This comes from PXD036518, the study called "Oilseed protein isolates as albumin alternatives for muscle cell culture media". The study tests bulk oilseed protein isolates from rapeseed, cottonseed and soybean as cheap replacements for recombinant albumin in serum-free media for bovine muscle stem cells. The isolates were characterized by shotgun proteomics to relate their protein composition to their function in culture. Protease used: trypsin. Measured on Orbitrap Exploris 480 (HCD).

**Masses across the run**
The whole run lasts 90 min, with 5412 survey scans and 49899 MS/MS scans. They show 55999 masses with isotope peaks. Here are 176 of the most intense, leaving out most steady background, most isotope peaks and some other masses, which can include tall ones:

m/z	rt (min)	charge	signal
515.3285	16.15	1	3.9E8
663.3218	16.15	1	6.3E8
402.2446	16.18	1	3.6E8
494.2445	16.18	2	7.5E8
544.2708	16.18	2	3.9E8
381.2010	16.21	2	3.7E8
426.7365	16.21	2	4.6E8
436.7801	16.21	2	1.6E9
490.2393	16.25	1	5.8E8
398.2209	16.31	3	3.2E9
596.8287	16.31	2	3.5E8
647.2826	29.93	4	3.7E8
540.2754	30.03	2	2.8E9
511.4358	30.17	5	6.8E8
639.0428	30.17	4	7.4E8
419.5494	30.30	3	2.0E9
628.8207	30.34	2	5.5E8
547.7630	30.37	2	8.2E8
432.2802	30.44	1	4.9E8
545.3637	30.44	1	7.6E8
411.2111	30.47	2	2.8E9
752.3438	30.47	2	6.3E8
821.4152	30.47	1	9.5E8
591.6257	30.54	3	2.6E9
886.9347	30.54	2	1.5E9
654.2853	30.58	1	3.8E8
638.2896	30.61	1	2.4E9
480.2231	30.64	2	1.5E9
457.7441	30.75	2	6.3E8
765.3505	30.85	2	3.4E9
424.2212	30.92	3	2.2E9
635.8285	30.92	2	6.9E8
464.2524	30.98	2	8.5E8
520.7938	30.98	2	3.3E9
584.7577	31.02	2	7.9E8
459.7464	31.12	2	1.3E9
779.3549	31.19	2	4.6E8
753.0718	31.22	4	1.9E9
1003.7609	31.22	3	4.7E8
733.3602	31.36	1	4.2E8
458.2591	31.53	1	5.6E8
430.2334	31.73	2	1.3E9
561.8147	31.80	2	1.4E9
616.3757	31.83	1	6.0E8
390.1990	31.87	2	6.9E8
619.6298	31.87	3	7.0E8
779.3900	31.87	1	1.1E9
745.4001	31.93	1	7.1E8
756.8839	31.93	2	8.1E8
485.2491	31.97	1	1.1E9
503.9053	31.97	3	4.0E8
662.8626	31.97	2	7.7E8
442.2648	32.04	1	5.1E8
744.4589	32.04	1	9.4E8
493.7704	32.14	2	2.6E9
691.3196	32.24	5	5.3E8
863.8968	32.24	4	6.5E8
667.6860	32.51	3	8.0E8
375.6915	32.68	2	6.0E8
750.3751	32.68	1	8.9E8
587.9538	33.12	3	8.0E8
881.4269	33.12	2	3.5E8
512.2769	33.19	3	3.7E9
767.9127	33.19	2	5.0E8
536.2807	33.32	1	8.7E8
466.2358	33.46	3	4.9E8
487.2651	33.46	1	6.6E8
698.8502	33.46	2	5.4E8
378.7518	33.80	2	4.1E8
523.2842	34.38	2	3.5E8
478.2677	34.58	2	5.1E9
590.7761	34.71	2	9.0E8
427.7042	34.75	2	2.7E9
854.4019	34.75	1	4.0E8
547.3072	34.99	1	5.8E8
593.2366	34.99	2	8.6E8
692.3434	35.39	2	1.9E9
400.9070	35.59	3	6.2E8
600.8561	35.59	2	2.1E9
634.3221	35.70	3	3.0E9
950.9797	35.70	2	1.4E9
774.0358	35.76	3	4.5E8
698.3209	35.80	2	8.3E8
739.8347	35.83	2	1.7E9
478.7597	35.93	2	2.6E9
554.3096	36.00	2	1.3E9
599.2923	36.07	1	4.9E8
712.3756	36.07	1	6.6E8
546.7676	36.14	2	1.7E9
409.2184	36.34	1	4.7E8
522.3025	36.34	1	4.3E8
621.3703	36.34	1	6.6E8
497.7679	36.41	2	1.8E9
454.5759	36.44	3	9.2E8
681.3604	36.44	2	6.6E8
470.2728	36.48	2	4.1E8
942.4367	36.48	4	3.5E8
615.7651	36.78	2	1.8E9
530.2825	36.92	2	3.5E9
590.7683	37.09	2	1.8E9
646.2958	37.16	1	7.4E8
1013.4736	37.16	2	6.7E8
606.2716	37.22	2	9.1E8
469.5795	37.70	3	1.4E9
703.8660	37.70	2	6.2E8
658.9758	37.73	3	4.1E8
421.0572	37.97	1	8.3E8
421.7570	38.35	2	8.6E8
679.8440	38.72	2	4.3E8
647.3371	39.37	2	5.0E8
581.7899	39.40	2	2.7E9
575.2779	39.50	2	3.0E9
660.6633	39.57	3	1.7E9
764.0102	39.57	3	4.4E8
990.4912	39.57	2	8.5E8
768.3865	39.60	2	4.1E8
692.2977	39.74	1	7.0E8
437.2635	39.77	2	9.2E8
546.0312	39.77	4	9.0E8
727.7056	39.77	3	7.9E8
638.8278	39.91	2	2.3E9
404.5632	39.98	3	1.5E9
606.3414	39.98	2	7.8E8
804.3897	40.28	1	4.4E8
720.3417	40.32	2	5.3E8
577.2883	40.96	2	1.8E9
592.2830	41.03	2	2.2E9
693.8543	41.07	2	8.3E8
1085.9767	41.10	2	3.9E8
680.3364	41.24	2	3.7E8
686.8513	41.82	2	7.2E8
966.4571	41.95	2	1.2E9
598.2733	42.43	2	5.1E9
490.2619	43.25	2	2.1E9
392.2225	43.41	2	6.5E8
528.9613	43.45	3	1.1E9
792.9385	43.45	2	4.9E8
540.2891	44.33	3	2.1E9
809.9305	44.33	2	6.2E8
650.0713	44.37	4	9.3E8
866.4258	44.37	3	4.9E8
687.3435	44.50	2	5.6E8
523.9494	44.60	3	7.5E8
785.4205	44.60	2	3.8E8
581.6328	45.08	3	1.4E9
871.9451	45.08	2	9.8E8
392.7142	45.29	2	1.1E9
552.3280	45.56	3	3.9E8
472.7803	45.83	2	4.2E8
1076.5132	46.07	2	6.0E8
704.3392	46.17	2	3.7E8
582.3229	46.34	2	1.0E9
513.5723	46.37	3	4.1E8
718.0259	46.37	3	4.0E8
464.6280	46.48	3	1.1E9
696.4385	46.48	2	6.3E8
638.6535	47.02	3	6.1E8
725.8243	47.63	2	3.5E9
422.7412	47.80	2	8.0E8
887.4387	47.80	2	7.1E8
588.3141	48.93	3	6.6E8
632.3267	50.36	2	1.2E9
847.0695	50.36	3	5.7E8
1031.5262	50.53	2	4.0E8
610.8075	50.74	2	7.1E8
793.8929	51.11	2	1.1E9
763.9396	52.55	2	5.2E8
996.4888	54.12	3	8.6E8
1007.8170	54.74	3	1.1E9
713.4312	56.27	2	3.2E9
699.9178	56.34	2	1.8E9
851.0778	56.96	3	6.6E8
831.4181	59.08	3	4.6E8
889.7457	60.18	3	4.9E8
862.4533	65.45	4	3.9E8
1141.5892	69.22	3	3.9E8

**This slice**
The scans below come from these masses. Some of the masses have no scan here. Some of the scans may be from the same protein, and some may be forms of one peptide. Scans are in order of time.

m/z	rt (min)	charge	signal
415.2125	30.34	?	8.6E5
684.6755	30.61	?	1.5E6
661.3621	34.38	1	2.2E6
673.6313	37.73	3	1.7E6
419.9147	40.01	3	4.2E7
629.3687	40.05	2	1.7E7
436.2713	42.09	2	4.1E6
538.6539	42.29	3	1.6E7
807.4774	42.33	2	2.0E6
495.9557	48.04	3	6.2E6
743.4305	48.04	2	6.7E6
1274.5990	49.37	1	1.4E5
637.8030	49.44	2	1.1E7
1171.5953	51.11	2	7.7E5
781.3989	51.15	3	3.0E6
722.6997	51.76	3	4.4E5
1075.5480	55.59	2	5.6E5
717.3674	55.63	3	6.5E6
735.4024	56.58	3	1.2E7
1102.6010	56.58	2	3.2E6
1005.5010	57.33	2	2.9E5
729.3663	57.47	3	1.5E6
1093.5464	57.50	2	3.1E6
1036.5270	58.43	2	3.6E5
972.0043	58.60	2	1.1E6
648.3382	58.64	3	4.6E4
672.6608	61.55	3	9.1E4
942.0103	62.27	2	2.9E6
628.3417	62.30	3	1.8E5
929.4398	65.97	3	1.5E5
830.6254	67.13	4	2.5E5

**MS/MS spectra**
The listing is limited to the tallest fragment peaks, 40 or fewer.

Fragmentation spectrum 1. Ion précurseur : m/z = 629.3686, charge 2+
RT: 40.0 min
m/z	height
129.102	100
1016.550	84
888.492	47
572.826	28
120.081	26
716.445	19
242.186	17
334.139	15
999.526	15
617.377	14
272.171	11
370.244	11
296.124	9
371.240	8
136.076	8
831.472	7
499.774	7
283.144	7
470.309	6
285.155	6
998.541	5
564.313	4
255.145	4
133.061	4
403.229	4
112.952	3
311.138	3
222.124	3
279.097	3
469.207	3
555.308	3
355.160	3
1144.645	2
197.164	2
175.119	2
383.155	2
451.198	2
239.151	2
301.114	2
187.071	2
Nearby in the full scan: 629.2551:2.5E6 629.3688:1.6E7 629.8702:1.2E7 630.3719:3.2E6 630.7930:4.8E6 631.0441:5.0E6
Best match: IKQGDVFVVPR 99%
Protein: Allergen Gly m Bd 28K (Q9AVK8)
What each peak is: {"120.081": "imm(F)", "175.119": "y1", "242.186": "b2", "255.145": "y2-NH3", "272.171": "y2", "301.114": "QGD internal", "370.244": "b3", "371.240": "y3", "470.309": "y4", "499.774": "y9-H2O^2", "564.313": "y10-NH3^2", "572.826": "y10^2", "617.377": "y5", "716.445": "y6", "831.472": "y7", "888.492": "y8", "998.541": "y9-H2O", "999.526": "y9-NH3", "1016.550": "y9", "1144.645": "y10"}

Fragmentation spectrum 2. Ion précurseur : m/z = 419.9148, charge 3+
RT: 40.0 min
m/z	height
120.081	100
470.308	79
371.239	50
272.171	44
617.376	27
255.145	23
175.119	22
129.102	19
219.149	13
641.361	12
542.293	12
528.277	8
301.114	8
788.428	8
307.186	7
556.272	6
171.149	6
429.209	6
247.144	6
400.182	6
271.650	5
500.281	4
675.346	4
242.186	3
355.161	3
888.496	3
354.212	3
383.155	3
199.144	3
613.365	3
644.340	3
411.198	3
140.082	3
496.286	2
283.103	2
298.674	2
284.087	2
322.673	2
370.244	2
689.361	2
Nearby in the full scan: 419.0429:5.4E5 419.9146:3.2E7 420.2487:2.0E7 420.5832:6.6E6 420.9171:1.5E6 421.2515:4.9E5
Same neutral mass as scan 1, at another charge and at about the same time. Recurring here: scan 1's b2, b3, y1, y2, y3, y4, y5 and y8.
Best match: IKQGDVFVVPR 99%
Protein: Allergen Gly m Bd 28K (Q9AVK8)
What each peak is: {"120.081": "imm(F)", "171.149": "VV-CO internal", "175.119": "y1", "199.144": "VV internal", "219.149": "VF-CO internal", "242.186": "b2", "247.144": "VF internal", "255.145": "y2-NH3", "271.650": "b5^2", "272.171": "y2", "301.114": "QGD internal", "354.212": "y3-NH3", "370.244": "b3", "371.239": "y3", "400.182": "QGDV internal", "429.209": "KQGD internal", "470.308": "y4", "542.293": "b5", "613.365": "a6", "617.376": "y5", "641.361": "b6", "788.428": "b7", "888.496": "y8"}

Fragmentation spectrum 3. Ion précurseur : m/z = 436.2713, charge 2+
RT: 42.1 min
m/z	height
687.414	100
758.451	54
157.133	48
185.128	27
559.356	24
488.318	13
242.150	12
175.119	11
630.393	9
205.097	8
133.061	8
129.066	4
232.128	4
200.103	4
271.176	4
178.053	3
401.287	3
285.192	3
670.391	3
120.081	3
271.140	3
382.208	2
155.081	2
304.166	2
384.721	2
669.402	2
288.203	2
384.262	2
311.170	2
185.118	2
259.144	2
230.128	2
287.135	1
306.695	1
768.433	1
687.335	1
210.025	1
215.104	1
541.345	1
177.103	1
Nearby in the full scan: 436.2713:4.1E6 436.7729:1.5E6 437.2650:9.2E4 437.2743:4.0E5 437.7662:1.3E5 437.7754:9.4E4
Best match: LAGAASLLR 99%
Protein: Allergen Gly m Bd 28K (Q9AVK8)
What each peak is: {"129.066": "AG internal", "157.133": "a2", "175.119": "y1", "185.128": "b2", "200.103": "AGA internal", "242.150": "b3", "271.140": "AGAA internal", "271.176": "y2-NH3", "287.135": "GAAS internal", "288.203": "y2", "306.695": "y6-H2O^2", "384.262": "y3-NH3", "401.287": "y3", "488.318": "y4", "541.345": "y5-H2O", "559.356": "y5", "630.393": "y6", "669.402": "y7-H2O", "670.391": "y7-NH3", "687.414": "y7", "758.451": "y8"}

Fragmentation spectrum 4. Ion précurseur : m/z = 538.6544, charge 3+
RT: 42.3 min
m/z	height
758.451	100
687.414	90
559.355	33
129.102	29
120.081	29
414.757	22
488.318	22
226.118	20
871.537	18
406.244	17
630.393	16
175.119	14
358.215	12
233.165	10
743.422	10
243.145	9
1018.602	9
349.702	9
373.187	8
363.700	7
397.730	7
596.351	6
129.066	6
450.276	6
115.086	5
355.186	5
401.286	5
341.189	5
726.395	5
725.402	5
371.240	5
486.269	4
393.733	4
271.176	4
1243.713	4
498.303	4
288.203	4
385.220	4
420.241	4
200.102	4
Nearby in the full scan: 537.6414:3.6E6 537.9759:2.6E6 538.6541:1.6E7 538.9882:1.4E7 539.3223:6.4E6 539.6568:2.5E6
Against scan 3, the neutral mass is about 742.41 Da heavier. Recurring here: scan 3's y1, y2, y3, y4, y5, y6, y7 and y8.
Best match: KNKPQFLAGAASLLR 99%
Protein: Allergen Gly m Bd 28K (Q9AVK8)
What each peak is: {"120.081": "imm(F)", "129.066": "AG internal", "175.119": "y1", "200.102": "AGA internal", "226.118": "b2-NH3", "243.145": "b2", "271.176": "y2-NH3", "288.203": "y2", "363.700": "b6-NH3^2", "371.240": "b3", "373.187": "PQF internal", "401.286": "y3", "420.241": "b7-NH3^2", "486.269": "PQFL internal", "488.318": "y4", "559.355": "y5", "596.351": "b5", "630.393": "y6", "687.414": "y7", "725.402": "b6-H2O", "726.395": "b6-NH3", "743.422": "b6", "758.451": "y8", "871.537": "y9", "1018.602": "y10", "1243.713": "y12"}

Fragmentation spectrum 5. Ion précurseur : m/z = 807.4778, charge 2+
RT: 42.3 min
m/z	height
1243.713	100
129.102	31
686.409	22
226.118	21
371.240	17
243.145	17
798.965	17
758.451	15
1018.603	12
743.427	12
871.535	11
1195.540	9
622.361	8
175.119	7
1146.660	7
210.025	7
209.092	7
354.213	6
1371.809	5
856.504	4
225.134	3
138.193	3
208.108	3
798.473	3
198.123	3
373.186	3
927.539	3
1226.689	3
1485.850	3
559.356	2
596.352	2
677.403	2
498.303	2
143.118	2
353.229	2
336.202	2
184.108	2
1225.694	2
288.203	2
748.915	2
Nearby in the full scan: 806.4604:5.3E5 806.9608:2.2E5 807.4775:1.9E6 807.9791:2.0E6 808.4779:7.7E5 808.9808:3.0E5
Same neutral mass as scan 4, in a different charge state and at about the same time. The peaks in common include that scan's b5, y1, y2, y5, y8, y9, y10 and y12.
Best match: KNKPQFLAGAASLLR 99%
Protein: Allergen Gly m Bd 28K (Q9AVK8)
What each peak is: {"175.119": "y1", "225.134": "b2-H2O", "226.118": "b2-NH3", "243.145": "b2", "288.203": "y2", "353.229": "b3-H2O", "354.213": "b3-NH3", "371.240": "b3", "373.186": "PQF internal", "559.356": "y5", "596.352": "b5", "622.361": "y12^2", "677.403": "y13-H2O^2", "686.409": "y13^2", "758.451": "y8", "798.473": "p-H2O^2", "798.965": "p-NH3^2", "856.504": "b7", "871.535": "y9", "927.539": "b8", "1018.603": "y10", "1146.660": "y11", "1225.694": "y12-H2O", "1226.689": "y12-NH3", "1243.713": "y12", "1371.809": "y13", "1485.850": "y14"}

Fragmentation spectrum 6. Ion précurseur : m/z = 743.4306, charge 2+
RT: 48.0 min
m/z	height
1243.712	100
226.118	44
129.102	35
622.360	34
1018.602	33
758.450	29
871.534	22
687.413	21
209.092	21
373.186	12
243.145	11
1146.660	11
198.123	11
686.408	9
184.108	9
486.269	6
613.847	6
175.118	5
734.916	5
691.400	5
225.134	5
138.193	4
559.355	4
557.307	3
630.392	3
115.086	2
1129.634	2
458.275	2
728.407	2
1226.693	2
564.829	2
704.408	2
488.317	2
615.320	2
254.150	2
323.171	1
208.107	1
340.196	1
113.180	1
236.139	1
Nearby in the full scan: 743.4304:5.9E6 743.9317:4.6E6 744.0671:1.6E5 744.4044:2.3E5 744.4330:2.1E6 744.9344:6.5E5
Compared with scan 5, the neutral mass is about 128.09 Da lighter. Recurring here: scan 5's y5, y8, y9, y10, y11, y12, y12^2 and y13^2. Moved by the same mass: scan 5's b3 to 243.145 (b2 here), b7 to 728.407 (b6 here).
Best match: NKPQFLAGAASLLR 99%
Protein: Allergen Gly m Bd 28K (Q9AVK8)
What each peak is: {"175.118": "y1", "225.134": "b2-H2O", "226.118": "b2-NH3", "243.145": "b2", "323.171": "b3-NH3", "340.196": "b3", "373.186": "PQF internal", "486.269": "PQFL internal", "488.317": "y4", "557.307": "PQFLA internal", "559.355": "y5", "564.829": "y11-H2O^2", "613.847": "y12-NH3^2", "615.320": "b5", "622.360": "y12^2", "630.392": "y6", "686.408": "y13^2", "687.413": "y7", "728.407": "b6", "734.916": "p-NH3^2", "758.450": "y8", "871.534": "y9", "1018.602": "y10", "1129.634": "y11-NH3", "1146.660": "y11", "1226.693": "y12-NH3", "1243.712": "y12"}

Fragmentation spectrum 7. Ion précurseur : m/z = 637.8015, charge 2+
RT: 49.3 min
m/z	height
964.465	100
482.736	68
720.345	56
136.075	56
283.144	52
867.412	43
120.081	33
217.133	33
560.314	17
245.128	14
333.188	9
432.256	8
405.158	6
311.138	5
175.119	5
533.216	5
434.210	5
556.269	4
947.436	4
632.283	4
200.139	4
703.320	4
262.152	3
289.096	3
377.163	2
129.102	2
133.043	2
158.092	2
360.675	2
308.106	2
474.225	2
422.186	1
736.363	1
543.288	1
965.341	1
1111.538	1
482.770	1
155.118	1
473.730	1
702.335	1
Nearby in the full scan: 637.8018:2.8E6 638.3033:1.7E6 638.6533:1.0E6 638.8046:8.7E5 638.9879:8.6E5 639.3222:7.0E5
Best match: YFPFC(+57.02)QVASR 99%
Protein: Allergen Gly m Bd 28K (Q9AVK8)
What each peak is: {"120.081": "imm(F)", "133.043": "imm(C(cam))", "136.075": "imm(Y)", "158.092": "y1-NH3", "175.119": "y1", "217.133": "FP-CO internal", "245.128": "FP internal", "262.152": "y2", "283.144": "a2", "289.096": "C(+57.02)Q internal", "308.106": "FC(+57.02) internal", "311.138": "b2", "333.188": "y3", "360.675": "y6^2", "405.158": "PFC(+57.02) internal", "432.256": "y4", "434.210": "y7^2", "473.730": "y8-H2O^2", "474.225": "y8-NH3^2", "482.736": "y8^2", "533.216": "PFC(+57.02)Q internal", "543.288": "y5-NH3", "556.269": "y9^2", "560.314": "y5", "632.283": "PFC(+57.02)QV internal", "702.335": "y6-H2O", "703.320": "y6-NH3", "720.345": "y6", "867.412": "y7", "947.436": "y8-NH3", "964.465": "y8", "1111.538": "y9"}

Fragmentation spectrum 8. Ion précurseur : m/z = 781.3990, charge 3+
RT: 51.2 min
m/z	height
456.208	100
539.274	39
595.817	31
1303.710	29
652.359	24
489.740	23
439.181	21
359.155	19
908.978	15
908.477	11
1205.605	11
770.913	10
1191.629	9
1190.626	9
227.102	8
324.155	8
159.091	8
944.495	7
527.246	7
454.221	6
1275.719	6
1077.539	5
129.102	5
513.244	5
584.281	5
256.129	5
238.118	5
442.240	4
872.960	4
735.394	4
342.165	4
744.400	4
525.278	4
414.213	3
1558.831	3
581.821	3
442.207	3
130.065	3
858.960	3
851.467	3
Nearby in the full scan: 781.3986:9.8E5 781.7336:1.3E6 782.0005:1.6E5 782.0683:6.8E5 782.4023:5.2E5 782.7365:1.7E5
Best match: RAVDAQHEAVILPSAWAAPPEN 99%
Protein: Allergen Gly m Bd 28K (Q9AVK8)
What each peak is: {"159.091": "imm(W)", "227.102": "PE internal", "238.118": "PSA-H2O internal", "256.129": "PSA internal", "324.155": "PPE internal", "359.155": "y3", "439.181": "y4-NH3", "442.207": "PSAW internal", "442.240": "b4", "454.221": "b8^2", "456.208": "y4", "489.740": "b9^2", "513.244": "PSAWA internal", "527.246": "y5", "539.274": "b10^2", "584.281": "PSAWAA internal", "595.817": "b11^2", "652.359": "b12^2", "735.394": "b14-H2O^2", "744.400": "b14^2", "770.913": "b15-H2O^2", "872.960": "b16^2", "908.477": "b17^2", "908.978": "b17^2+i", "1077.539": "b10", "1190.626": "b11", "1191.629": "b11+i", "1275.719": "a12", "1303.710": "b12", "1558.831": "b15"}

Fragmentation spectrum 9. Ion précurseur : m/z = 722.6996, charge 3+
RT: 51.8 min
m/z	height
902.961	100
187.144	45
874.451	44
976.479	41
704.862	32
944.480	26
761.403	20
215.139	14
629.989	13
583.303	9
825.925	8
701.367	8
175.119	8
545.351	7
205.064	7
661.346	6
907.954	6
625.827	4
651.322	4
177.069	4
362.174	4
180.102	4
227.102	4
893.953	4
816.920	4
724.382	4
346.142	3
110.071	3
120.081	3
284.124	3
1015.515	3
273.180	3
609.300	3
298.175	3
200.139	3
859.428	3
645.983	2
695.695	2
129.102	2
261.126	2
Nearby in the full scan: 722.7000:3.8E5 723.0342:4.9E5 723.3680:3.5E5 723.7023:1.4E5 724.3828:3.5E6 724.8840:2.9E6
Best match: TLM(+15.99)GPELSAAFGVSEDTLRR 99%
Protein: Allergen Gly m Bd 28K (Q9AVK8)
What each peak is: {"120.081": "imm(F)", "175.119": "y1", "177.069": "M(+15.99)G-CO internal", "187.144": "a2", "205.064": "M(+15.99)G internal", "215.139": "b2", "227.102": "PE internal", "261.126": "LM(+15.99) internal", "273.180": "y4^2", "284.124": "GPE internal", "298.175": "b3-CH4SO", "362.174": "b3", "545.351": "y4", "625.827": "y11^2", "651.322": "y18^3", "661.346": "y12^2", "701.367": "p-CH4SO^3", "704.862": "y13^2", "761.403": "y14^2", "816.920": "y15-H2O^2", "825.925": "y15^2", "859.428": "y7-NH3", "874.451": "y16^2", "893.953": "y17-H2O^2", "902.961": "y17^2", "944.480": "y18-CH4SO^2", "976.479": "y18^2", "1015.515": "y9-NH3"}

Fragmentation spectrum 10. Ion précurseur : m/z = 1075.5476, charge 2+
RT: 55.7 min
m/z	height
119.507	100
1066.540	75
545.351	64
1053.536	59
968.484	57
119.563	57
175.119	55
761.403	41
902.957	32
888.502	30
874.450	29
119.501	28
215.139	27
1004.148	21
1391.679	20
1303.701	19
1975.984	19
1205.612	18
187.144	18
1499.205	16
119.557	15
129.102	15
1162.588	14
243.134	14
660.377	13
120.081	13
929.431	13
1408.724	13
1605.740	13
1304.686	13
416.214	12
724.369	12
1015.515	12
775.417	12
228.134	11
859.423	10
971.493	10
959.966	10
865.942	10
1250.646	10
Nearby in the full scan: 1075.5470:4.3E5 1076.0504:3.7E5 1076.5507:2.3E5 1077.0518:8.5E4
Relative to scan 9, this peptide measures about 16.00 Da lighter. The peaks in common include that scan's b2, y1, y4, y14^2, y16^2 and y17^2. Shifted by that mass, divided by the ion's charge: that scan's y18^2 to 968.484.
Best match: TLMGPELSAAFGVSEDTLRR 99%
Protein: Allergen Gly m Bd 28K (Q9AVK8)
What each peak is: {"120.081": "imm(F)", "175.119": "y1", "187.144": "a2", "215.139": "b2", "243.134": "EL internal", "545.351": "y4", "660.377": "y5", "724.369": "b7-H2O", "761.403": "y14^2", "859.423": "y7-NH3", "865.942": "y16-NH3^2", "874.450": "y16^2", "902.957": "y17^2", "959.966": "y18-NH3^2", "968.484": "y18^2", "971.493": "b10", "1015.515": "y9-NH3", "1066.540": "p-H2O^2", "1162.588": "y10-NH3", "1250.646": "y11", "1391.679": "y13-NH3", "1408.724": "y13", "1605.740": "b16", "1975.984": "b19"}

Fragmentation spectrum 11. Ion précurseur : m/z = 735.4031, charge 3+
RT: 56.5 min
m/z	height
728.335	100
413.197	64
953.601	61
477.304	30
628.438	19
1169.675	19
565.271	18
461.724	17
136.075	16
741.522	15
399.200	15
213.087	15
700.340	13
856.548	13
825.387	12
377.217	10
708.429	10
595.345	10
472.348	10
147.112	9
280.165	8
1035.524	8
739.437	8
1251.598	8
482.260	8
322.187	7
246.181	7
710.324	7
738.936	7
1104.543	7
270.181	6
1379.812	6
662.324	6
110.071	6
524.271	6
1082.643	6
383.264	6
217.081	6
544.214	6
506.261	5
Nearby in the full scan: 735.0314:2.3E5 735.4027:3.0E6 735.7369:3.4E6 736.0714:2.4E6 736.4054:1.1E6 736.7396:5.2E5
Best match: ALHGGEYPPLSEPDIGVLLVK 99%
Protein: Allergen Gly m Bd 28K (Q9AVK8)
What each peak is: {"110.071": "imm(H)", "136.075": "imm(Y)", "147.112": "y1", "213.087": "PD internal", "217.081": "SE internal", "246.181": "y2", "270.181": "IGV internal", "322.187": "b3", "383.264": "IGVL internal", "413.197": "b8^2", "461.724": "b9^2", "472.348": "y4", "477.304": "y9^2", "482.260": "PDIGV internal", "524.271": "PPLSE internal", "565.271": "b6", "595.345": "PDIGVL internal", "628.438": "y6", "700.340": "a7", "710.324": "b7-H2O", "728.335": "b7", "738.936": "y14^2", "739.437": "y14^2+i", "741.522": "y7", "825.387": "b8", "856.548": "y8", "953.601": "y9", "1035.524": "b10", "1082.643": "y10", "1104.543": "b11-H2O", "1169.675": "y11", "1251.598": "b12", "1379.812": "y13"}

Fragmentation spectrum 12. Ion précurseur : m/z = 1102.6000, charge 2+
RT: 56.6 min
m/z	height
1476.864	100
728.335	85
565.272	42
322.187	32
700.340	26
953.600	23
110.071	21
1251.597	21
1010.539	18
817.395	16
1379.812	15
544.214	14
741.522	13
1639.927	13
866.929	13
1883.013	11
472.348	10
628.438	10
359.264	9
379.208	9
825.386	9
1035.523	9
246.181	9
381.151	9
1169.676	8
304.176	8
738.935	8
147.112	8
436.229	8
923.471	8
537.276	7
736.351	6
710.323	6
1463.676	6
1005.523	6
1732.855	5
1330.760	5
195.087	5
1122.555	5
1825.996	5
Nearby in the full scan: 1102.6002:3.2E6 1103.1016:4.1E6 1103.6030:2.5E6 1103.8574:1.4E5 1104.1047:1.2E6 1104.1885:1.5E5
The same neutral mass as scan 11, at another charge and at about the same time. Recurring here: that scan's y2, y4, y6, y7, y9, y11, y13 and y14^2.
Best match: ALHGGEYPPLSEPDIGVLLVK 99%
Protein: Allergen Gly m Bd 28K (Q9AVK8)
What each peak is: {"110.071": "imm(H)", "147.112": "y1", "195.087": "HG internal", "246.181": "y2", "304.176": "b3-H2O", "322.187": "b3", "359.264": "y3", "379.208": "b4", "381.151": "HGGE internal", "436.229": "b5", "472.348": "y4", "537.276": "a6", "565.272": "b6", "628.438": "y6", "700.340": "a7", "710.323": "b7-H2O", "728.335": "b7", "738.935": "y14^2", "741.522": "y7", "817.395": "b16^2", "825.386": "b8", "866.929": "b17^2", "923.471": "b18^2", "953.600": "y9", "1010.539": "y19^2", "1035.523": "b10", "1122.555": "b11", "1169.676": "y11", "1251.597": "b12", "1379.812": "y13", "1463.676": "b14", "1476.864": "y14", "1639.927": "y15", "1732.855": "b17", "1825.996": "y17", "1883.013": "y18"}

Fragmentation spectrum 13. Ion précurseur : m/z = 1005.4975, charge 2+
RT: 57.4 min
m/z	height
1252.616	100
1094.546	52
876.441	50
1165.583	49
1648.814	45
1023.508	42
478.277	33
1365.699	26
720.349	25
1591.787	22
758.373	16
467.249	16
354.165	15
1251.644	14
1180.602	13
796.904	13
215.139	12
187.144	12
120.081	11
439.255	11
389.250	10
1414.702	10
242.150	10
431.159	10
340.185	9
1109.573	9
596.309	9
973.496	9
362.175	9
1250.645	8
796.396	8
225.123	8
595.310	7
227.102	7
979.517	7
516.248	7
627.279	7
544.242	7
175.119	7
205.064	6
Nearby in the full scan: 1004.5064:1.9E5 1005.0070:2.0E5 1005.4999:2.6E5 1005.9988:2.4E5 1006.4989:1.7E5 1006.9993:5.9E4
Relative to scan 9, this peptide measures about 156.10 Da lighter. Recurring here: that scan's b2, b3 and y1. Shifted by that mass, divided by the ion's charge: that scan's y4 to 389.250 (y3 here), y16^2 to 796.396 (y15^2 here).
Best match: TLM(+15.99)GPELSAAFGVSEDTLR 99%
Protein: Allergen Gly m Bd 28K (Q9AVK8)
What each peak is: {"120.081": "imm(F)", "175.119": "y1", "187.144": "a2", "205.064": "M(+15.99)G internal", "215.139": "b2", "227.102": "PE internal", "340.185": "PEL internal", "362.175": "b3", "389.250": "y3", "431.159": "M(+15.99)GPE internal", "516.248": "b5", "627.279": "b6-H2O", "720.349": "y6", "758.373": "b7", "796.396": "y15^2", "796.904": "y15^2+i", "876.441": "y8", "973.496": "p-CH4SO^2", "1023.508": "y9", "1094.546": "y10", "1165.583": "y11", "1252.616": "y12", "1365.699": "y13", "1591.787": "y15", "1648.814": "y16"}

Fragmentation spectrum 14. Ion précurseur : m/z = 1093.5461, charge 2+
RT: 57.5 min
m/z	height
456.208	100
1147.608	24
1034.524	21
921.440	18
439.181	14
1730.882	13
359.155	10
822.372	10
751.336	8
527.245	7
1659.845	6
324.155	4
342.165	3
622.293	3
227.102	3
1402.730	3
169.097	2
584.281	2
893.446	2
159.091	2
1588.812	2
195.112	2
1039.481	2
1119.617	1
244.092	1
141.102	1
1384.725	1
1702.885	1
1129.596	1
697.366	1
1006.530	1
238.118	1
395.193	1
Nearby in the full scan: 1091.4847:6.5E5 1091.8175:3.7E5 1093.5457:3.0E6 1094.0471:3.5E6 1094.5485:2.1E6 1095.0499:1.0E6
Compared with scan 8, the neutral mass is about 156.10 Da lighter. Recurring here: scan 8's y3, y4 and y5. Moved by the same mass: that scan's b10 to 921.440 (b9 here), b11 to 1034.524 (b10 here), b12 to 1147.608 (b11 here), b15 to 1402.730 (b14 here).
Best match: AVDAQHEAVILPSAWAAPPEN 99%
Protein: Allergen Gly m Bd 28K (Q9AVK8)
What each peak is: {"141.102": "AP-CO internal", "159.091": "imm(W)", "169.097": "AP internal", "195.112": "PP internal", "227.102": "PE internal", "244.092": "y2-H2O", "324.155": "PPE internal", "359.155": "y3", "395.193": "APPE internal", "439.181": "y4-NH3", "456.208": "y4", "527.245": "y5", "584.281": "PSAWAA internal", "622.293": "b6", "751.336": "b7", "822.372": "b8", "893.446": "a9", "921.440": "b9", "1006.530": "a10", "1034.524": "b10", "1039.481": "y10", "1119.617": "a11", "1129.596": "b11-H2O", "1147.608": "b11", "1384.725": "b14-H2O", "1402.730": "b14", "1588.812": "b15", "1659.845": "b16", "1702.885": "a17", "1730.882": "b17"}

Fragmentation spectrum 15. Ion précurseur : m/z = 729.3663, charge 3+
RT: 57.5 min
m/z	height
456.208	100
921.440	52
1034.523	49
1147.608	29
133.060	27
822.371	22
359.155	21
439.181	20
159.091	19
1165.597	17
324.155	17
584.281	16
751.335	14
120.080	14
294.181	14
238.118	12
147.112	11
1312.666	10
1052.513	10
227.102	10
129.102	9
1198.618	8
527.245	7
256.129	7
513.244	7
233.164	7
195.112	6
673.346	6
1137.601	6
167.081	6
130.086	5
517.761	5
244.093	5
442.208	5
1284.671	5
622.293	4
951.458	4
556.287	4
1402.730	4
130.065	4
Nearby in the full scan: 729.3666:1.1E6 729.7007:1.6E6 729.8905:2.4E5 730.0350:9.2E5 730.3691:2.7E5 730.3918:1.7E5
The same neutral mass as scan 14, at another charge and at about the same time. Shared peaks include scan 14's b8, b9, b10, b11, b14, y3, y4 and y5.
Best match: AVDAQHEAVILPSAWAAPPEN 99%
Protein: Allergen Gly m Bd 28K (Q9AVK8)
What each peak is: {"133.060": "y1", "159.091": "imm(W)", "195.112": "PP internal", "227.102": "PE internal", "238.118": "PSA-H2O internal", "244.093": "y2-H2O", "256.129": "PSA internal", "324.155": "PPE internal", "359.155": "y3", "439.181": "y4-NH3", "442.208": "PSAW internal", "456.208": "y4", "513.244": "PSAWA internal", "517.761": "b10^2", "527.245": "y5", "584.281": "PSAWAA internal", "622.293": "b6", "751.335": "b7", "822.371": "b8", "921.440": "b9", "1034.523": "b10", "1147.608": "b11", "1402.730": "b14"}

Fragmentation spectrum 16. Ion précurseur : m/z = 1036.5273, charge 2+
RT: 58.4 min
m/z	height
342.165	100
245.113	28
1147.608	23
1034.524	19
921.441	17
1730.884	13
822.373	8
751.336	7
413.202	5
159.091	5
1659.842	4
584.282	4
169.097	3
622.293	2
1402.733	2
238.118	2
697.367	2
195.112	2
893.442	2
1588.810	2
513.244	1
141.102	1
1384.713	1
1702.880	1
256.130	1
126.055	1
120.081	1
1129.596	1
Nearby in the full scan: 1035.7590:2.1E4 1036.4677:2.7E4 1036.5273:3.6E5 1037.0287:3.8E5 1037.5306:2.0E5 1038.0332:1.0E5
Compared with scan 15, this peptide measures about 114.04 Da lighter. Shared peaks include scan 15's b6, b7, b8, b9, b10, b11 and b14. Moved by the same mass: that scan's y3 to 245.113 (y2 here), y4 to 342.165 (y3 here), y5 to 413.202 (y4 here).
Best match: AVDAQHEAVILPSAWAAPPE 99%
Protein: Allergen Gly m Bd 28K (Q9AVK8)
What each peak is: {"141.102": "AP-CO internal", "159.091": "imm(W)", "169.097": "AP internal", "195.112": "PP internal", "238.118": "PSA-H2O internal", "245.113": "y2", "256.130": "PSA internal", "342.165": "y3", "413.202": "y4", "513.244": "PSAWA internal", "584.282": "PSAWAA internal", "622.293": "b6", "751.336": "b7", "822.373": "b8", "893.442": "a9", "921.441": "b9", "1034.524": "b10", "1129.596": "b11-H2O", "1147.608": "b11", "1384.713": "b14-H2O", "1402.733": "b14", "1588.810": "b15", "1659.842": "b16", "1702.880": "a17", "1730.884": "b17"}

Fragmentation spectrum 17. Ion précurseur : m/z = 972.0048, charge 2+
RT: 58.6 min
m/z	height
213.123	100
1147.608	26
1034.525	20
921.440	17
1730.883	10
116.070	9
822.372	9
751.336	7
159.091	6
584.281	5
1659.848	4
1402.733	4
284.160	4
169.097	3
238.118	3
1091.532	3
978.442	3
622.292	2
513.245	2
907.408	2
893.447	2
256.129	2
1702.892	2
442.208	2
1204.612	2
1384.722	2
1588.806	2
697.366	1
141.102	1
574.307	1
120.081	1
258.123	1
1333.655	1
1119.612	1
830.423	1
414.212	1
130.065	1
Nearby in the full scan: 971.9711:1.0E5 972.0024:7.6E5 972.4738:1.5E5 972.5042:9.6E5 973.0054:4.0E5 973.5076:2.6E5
Against scan 16, this peptide measures about 129.04 Da lighter. The peaks in common include scan 16's b8, b9, b10, b11, b14, b15, b16 and b17. Shifted by that mass: that scan's y2 to 116.070 (y1 here), y3 to 213.123 (y2 here), y4 to 284.160 (y3 here).
Best match: AVDAQHEAVILPSAWAAPP 99%
Protein: Allergen Gly m Bd 28K (Q9AVK8)
What each peak is: {"116.070": "y1", "141.102": "AP-CO internal", "159.091": "imm(W)", "169.097": "AP internal", "213.123": "y2", "238.118": "PSA-H2O internal", "256.129": "PSA internal", "258.123": "AW internal", "284.160": "y3", "442.208": "PSAW internal", "513.245": "PSAWA internal", "574.307": "b11^2", "584.281": "PSAWAA internal", "622.292": "b6", "751.336": "b7", "822.372": "b8", "830.423": "b16^2", "893.447": "a9", "921.440": "b9", "1034.525": "b10", "1119.612": "a11", "1147.608": "b11", "1384.722": "b14-H2O", "1402.733": "b14", "1588.806": "b15", "1659.848": "b16", "1702.892": "a17", "1730.883": "b17"}

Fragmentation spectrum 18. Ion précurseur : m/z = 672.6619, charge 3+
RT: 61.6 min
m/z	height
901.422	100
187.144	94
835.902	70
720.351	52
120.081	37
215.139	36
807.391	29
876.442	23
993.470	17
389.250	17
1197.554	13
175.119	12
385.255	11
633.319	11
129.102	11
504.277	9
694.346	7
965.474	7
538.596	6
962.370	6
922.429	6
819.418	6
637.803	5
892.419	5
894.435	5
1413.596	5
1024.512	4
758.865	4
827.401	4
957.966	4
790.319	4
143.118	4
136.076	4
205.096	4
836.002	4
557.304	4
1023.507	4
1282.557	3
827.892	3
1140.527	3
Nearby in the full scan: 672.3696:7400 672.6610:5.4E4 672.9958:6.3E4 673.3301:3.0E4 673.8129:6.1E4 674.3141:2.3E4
Best match: no confident match

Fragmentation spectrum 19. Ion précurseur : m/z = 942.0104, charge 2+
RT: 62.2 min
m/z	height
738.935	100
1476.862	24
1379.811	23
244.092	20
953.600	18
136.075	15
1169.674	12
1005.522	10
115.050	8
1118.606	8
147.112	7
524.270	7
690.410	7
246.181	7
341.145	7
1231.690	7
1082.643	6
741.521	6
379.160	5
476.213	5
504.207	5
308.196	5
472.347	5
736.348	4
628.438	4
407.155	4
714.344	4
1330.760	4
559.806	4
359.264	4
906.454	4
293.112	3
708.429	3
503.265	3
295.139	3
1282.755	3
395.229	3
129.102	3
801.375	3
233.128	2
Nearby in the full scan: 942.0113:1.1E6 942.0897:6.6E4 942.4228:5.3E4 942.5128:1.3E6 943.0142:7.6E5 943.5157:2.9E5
Compared with scan 12, this peptide measures about 321.18 Da lighter. Recurring here: that scan's y4, y6, y7, y9, y11, y13, y14 and y14^2. Moved by the same mass: scan 12's b5 to 115.050 (b2 here), b6 to 244.092 (b3 here), b7 to 407.155 (b4 here), b8 to 504.207 (b5 here), b10 to 714.344 (b7 here).
Best match: GGEYPPLSEPDIGVLLVK 99%
Protein: Allergen Gly m Bd 28K (Q9AVK8)
What each peak is: {"115.050": "b2", "129.102": "y1-H2O", "136.075": "imm(Y)", "147.112": "y1", "244.092": "b3", "246.181": "y2", "293.112": "EY internal", "308.196": "PPL internal", "359.264": "y3", "379.160": "a4", "395.229": "PPLS internal", "407.155": "b4", "472.347": "y4", "476.213": "a5", "504.207": "b5", "524.270": "PPLSE internal", "628.438": "y6", "690.410": "y13^2", "714.344": "b7", "738.935": "y14^2", "741.521": "y7", "801.375": "b8", "953.600": "y9", "1082.643": "y10", "1169.674": "y11", "1282.755": "y12", "1379.811": "y13", "1476.862": "y14"}

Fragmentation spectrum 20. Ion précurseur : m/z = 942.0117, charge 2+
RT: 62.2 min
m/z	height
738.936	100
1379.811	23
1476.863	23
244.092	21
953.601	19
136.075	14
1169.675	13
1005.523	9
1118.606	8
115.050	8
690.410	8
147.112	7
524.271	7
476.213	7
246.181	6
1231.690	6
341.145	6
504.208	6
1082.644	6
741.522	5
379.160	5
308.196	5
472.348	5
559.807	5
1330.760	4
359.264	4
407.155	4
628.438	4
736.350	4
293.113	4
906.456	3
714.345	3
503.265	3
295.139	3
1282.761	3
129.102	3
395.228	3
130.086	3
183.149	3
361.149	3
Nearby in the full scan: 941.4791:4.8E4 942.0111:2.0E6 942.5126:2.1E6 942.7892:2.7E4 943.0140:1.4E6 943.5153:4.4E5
The same precursor as scan 19 and at about the same time. Recurring here: that scan's y9, y10, y11, y12, y13, y13^2, y14 and y14^2.
Best match: GGEYPPLSEPDIGVLLVK 99%
Protein: Allergen Gly m Bd 28K (Q9AVK8)
What each peak is: {"115.050": "b2", "129.102": "y1-H2O", "130.086": "y1-NH3", "136.075": "imm(Y)", "147.112": "y1", "244.092": "b3", "246.181": "y2", "293.113": "EY internal", "308.196": "PPL internal", "359.264": "y3", "379.160": "a4", "395.228": "PPLS internal", "407.155": "b4", "472.348": "y4", "476.213": "a5", "504.208": "b5", "524.271": "PPLSE internal", "628.438": "y6", "690.410": "y13^2", "714.345": "b7", "738.936": "y14^2", "741.522": "y7", "953.601": "y9", "1082.644": "y10", "1169.675": "y11", "1282.761": "y12", "1379.811": "y13", "1476.863": "y14"}

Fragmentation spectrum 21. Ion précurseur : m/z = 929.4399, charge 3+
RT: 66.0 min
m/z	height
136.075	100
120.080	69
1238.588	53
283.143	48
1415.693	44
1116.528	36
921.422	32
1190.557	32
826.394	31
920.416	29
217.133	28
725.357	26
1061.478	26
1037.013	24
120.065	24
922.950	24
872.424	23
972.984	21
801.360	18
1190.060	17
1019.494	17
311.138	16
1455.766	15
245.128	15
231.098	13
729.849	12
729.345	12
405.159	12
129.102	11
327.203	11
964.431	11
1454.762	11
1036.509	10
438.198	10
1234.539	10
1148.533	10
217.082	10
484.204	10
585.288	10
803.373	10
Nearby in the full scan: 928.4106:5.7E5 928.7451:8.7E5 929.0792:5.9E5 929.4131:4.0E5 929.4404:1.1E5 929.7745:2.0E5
Compared with scan 7, the neutral mass is about 1511.71 Da heavier. Shared peaks include that scan's b2. Moved by the same mass, divided by the ion's charge: scan 7's y6^2 to 1116.528 (y20^2 here), y7^2 to 1190.060 (y21^2 here), y8^2 to 1238.588 (y22^2 here).
Best match: YFPFC(+57.02)QVASRDGPLEFFGFSTSAR 90%
Protein: Allergen Gly m Bd 28K (Q9AVK8)
What each peak is: {"120.080": "imm(F)", "136.075": "imm(Y)", "217.133": "FP-CO internal", "245.128": "FP internal", "283.143": "a2", "311.138": "b2", "405.159": "PFC(+57.02) internal", "725.357": "y7", "872.424": "y8", "922.950": "y17^2", "1019.494": "y9", "1036.509": "y19^2", "1037.013": "y19^2+i", "1116.528": "y20^2", "1148.533": "y10", "1190.060": "y21^2", "1190.557": "y21^2+i", "1238.588": "y22^2", "1415.693": "y13"}

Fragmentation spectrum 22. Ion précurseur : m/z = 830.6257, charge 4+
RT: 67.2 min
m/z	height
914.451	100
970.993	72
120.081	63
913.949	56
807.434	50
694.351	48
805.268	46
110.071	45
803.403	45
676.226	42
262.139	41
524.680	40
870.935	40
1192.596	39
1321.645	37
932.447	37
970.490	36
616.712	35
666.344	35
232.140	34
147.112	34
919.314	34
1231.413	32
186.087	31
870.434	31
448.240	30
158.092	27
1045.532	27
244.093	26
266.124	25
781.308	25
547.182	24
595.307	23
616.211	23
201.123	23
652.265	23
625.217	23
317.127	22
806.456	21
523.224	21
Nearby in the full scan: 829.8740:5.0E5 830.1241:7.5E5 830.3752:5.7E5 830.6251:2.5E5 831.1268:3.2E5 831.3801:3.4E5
Best match: no confident match

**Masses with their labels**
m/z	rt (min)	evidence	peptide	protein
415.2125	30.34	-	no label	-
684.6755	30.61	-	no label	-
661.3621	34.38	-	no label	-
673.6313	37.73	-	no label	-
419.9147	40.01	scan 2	IKQGDVFVVPR	Allergen Gly m Bd 28K (Q9AVK8)
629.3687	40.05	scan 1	IKQGDVFVVPR	Allergen Gly m Bd 28K (Q9AVK8)
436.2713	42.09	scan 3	LAGAASLLR	Allergen Gly m Bd 28K (Q9AVK8)
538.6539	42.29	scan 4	KNKPQFLAGAASLLR	Allergen Gly m Bd 28K (Q9AVK8)
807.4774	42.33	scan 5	KNKPQFLAGAASLLR	Allergen Gly m Bd 28K (Q9AVK8)
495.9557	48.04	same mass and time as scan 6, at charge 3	NKPQFLAGAASLLR	Allergen Gly m Bd 28K (Q9AVK8)
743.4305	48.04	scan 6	NKPQFLAGAASLLR	Allergen Gly m Bd 28K (Q9AVK8)
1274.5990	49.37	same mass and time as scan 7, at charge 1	YFPFC(+57.02)QVASR	Allergen Gly m Bd 28K (Q9AVK8)
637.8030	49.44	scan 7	YFPFC(+57.02)QVASR	Allergen Gly m Bd 28K (Q9AVK8)
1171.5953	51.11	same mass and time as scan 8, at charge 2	RAVDAQHEAVILPSAWAAPPEN	Allergen Gly m Bd 28K (Q9AVK8)
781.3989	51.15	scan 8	RAVDAQHEAVILPSAWAAPPEN	Allergen Gly m Bd 28K (Q9AVK8)
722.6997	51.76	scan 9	TLM(+15.99)GPELSAAFGVSEDTLRR	Allergen Gly m Bd 28K (Q9AVK8)
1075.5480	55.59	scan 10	TLMGPELSAAFGVSEDTLRR	Allergen Gly m Bd 28K (Q9AVK8)
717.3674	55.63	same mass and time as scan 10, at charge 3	TLMGPELSAAFGVSEDTLRR	Allergen Gly m Bd 28K (Q9AVK8)
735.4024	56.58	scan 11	ALHGGEYPPLSEPDIGVLLVK	Allergen Gly m Bd 28K (Q9AVK8)
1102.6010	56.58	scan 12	ALHGGEYPPLSEPDIGVLLVK	Allergen Gly m Bd 28K (Q9AVK8)
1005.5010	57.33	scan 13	TLM(+15.99)GPELSAAFGVSEDTLR	Allergen Gly m Bd 28K (Q9AVK8)
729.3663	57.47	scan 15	AVDAQHEAVILPSAWAAPPEN	Allergen Gly m Bd 28K (Q9AVK8)
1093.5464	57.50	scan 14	AVDAQHEAVILPSAWAAPPEN	Allergen Gly m Bd 28K (Q9AVK8)
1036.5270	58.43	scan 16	AVDAQHEAVILPSAWAAPPE	Allergen Gly m Bd 28K (Q9AVK8)
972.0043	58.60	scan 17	AVDAQHEAVILPSAWAAPP	Allergen Gly m Bd 28K (Q9AVK8)
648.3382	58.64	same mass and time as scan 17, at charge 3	AVDAQHEAVILPSAWAAPP	Allergen Gly m Bd 28K (Q9AVK8)
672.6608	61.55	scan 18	no label	-
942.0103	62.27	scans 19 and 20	GGEYPPLSEPDIGVLLVK	Allergen Gly m Bd 28K (Q9AVK8)
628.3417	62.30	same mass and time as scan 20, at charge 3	GGEYPPLSEPDIGVLLVK	Allergen Gly m Bd 28K (Q9AVK8)
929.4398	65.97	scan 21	YFPFC(+57.02)QVASRDGPLEFFGFSTSAR	Allergen Gly m Bd 28K (Q9AVK8)
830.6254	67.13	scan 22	no label	-

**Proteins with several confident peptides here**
- Scans 1, 2, 3, 4, 5, 6, 7, 8, 9, 10, 11, 12, 13, 14, 15, 16, 17, 19, 20 and 21: 14 peptides of Allergen Gly m Bd 28K (Q9AVK8). These scans cover residues 298-318 and 361-451 of its 476 residues.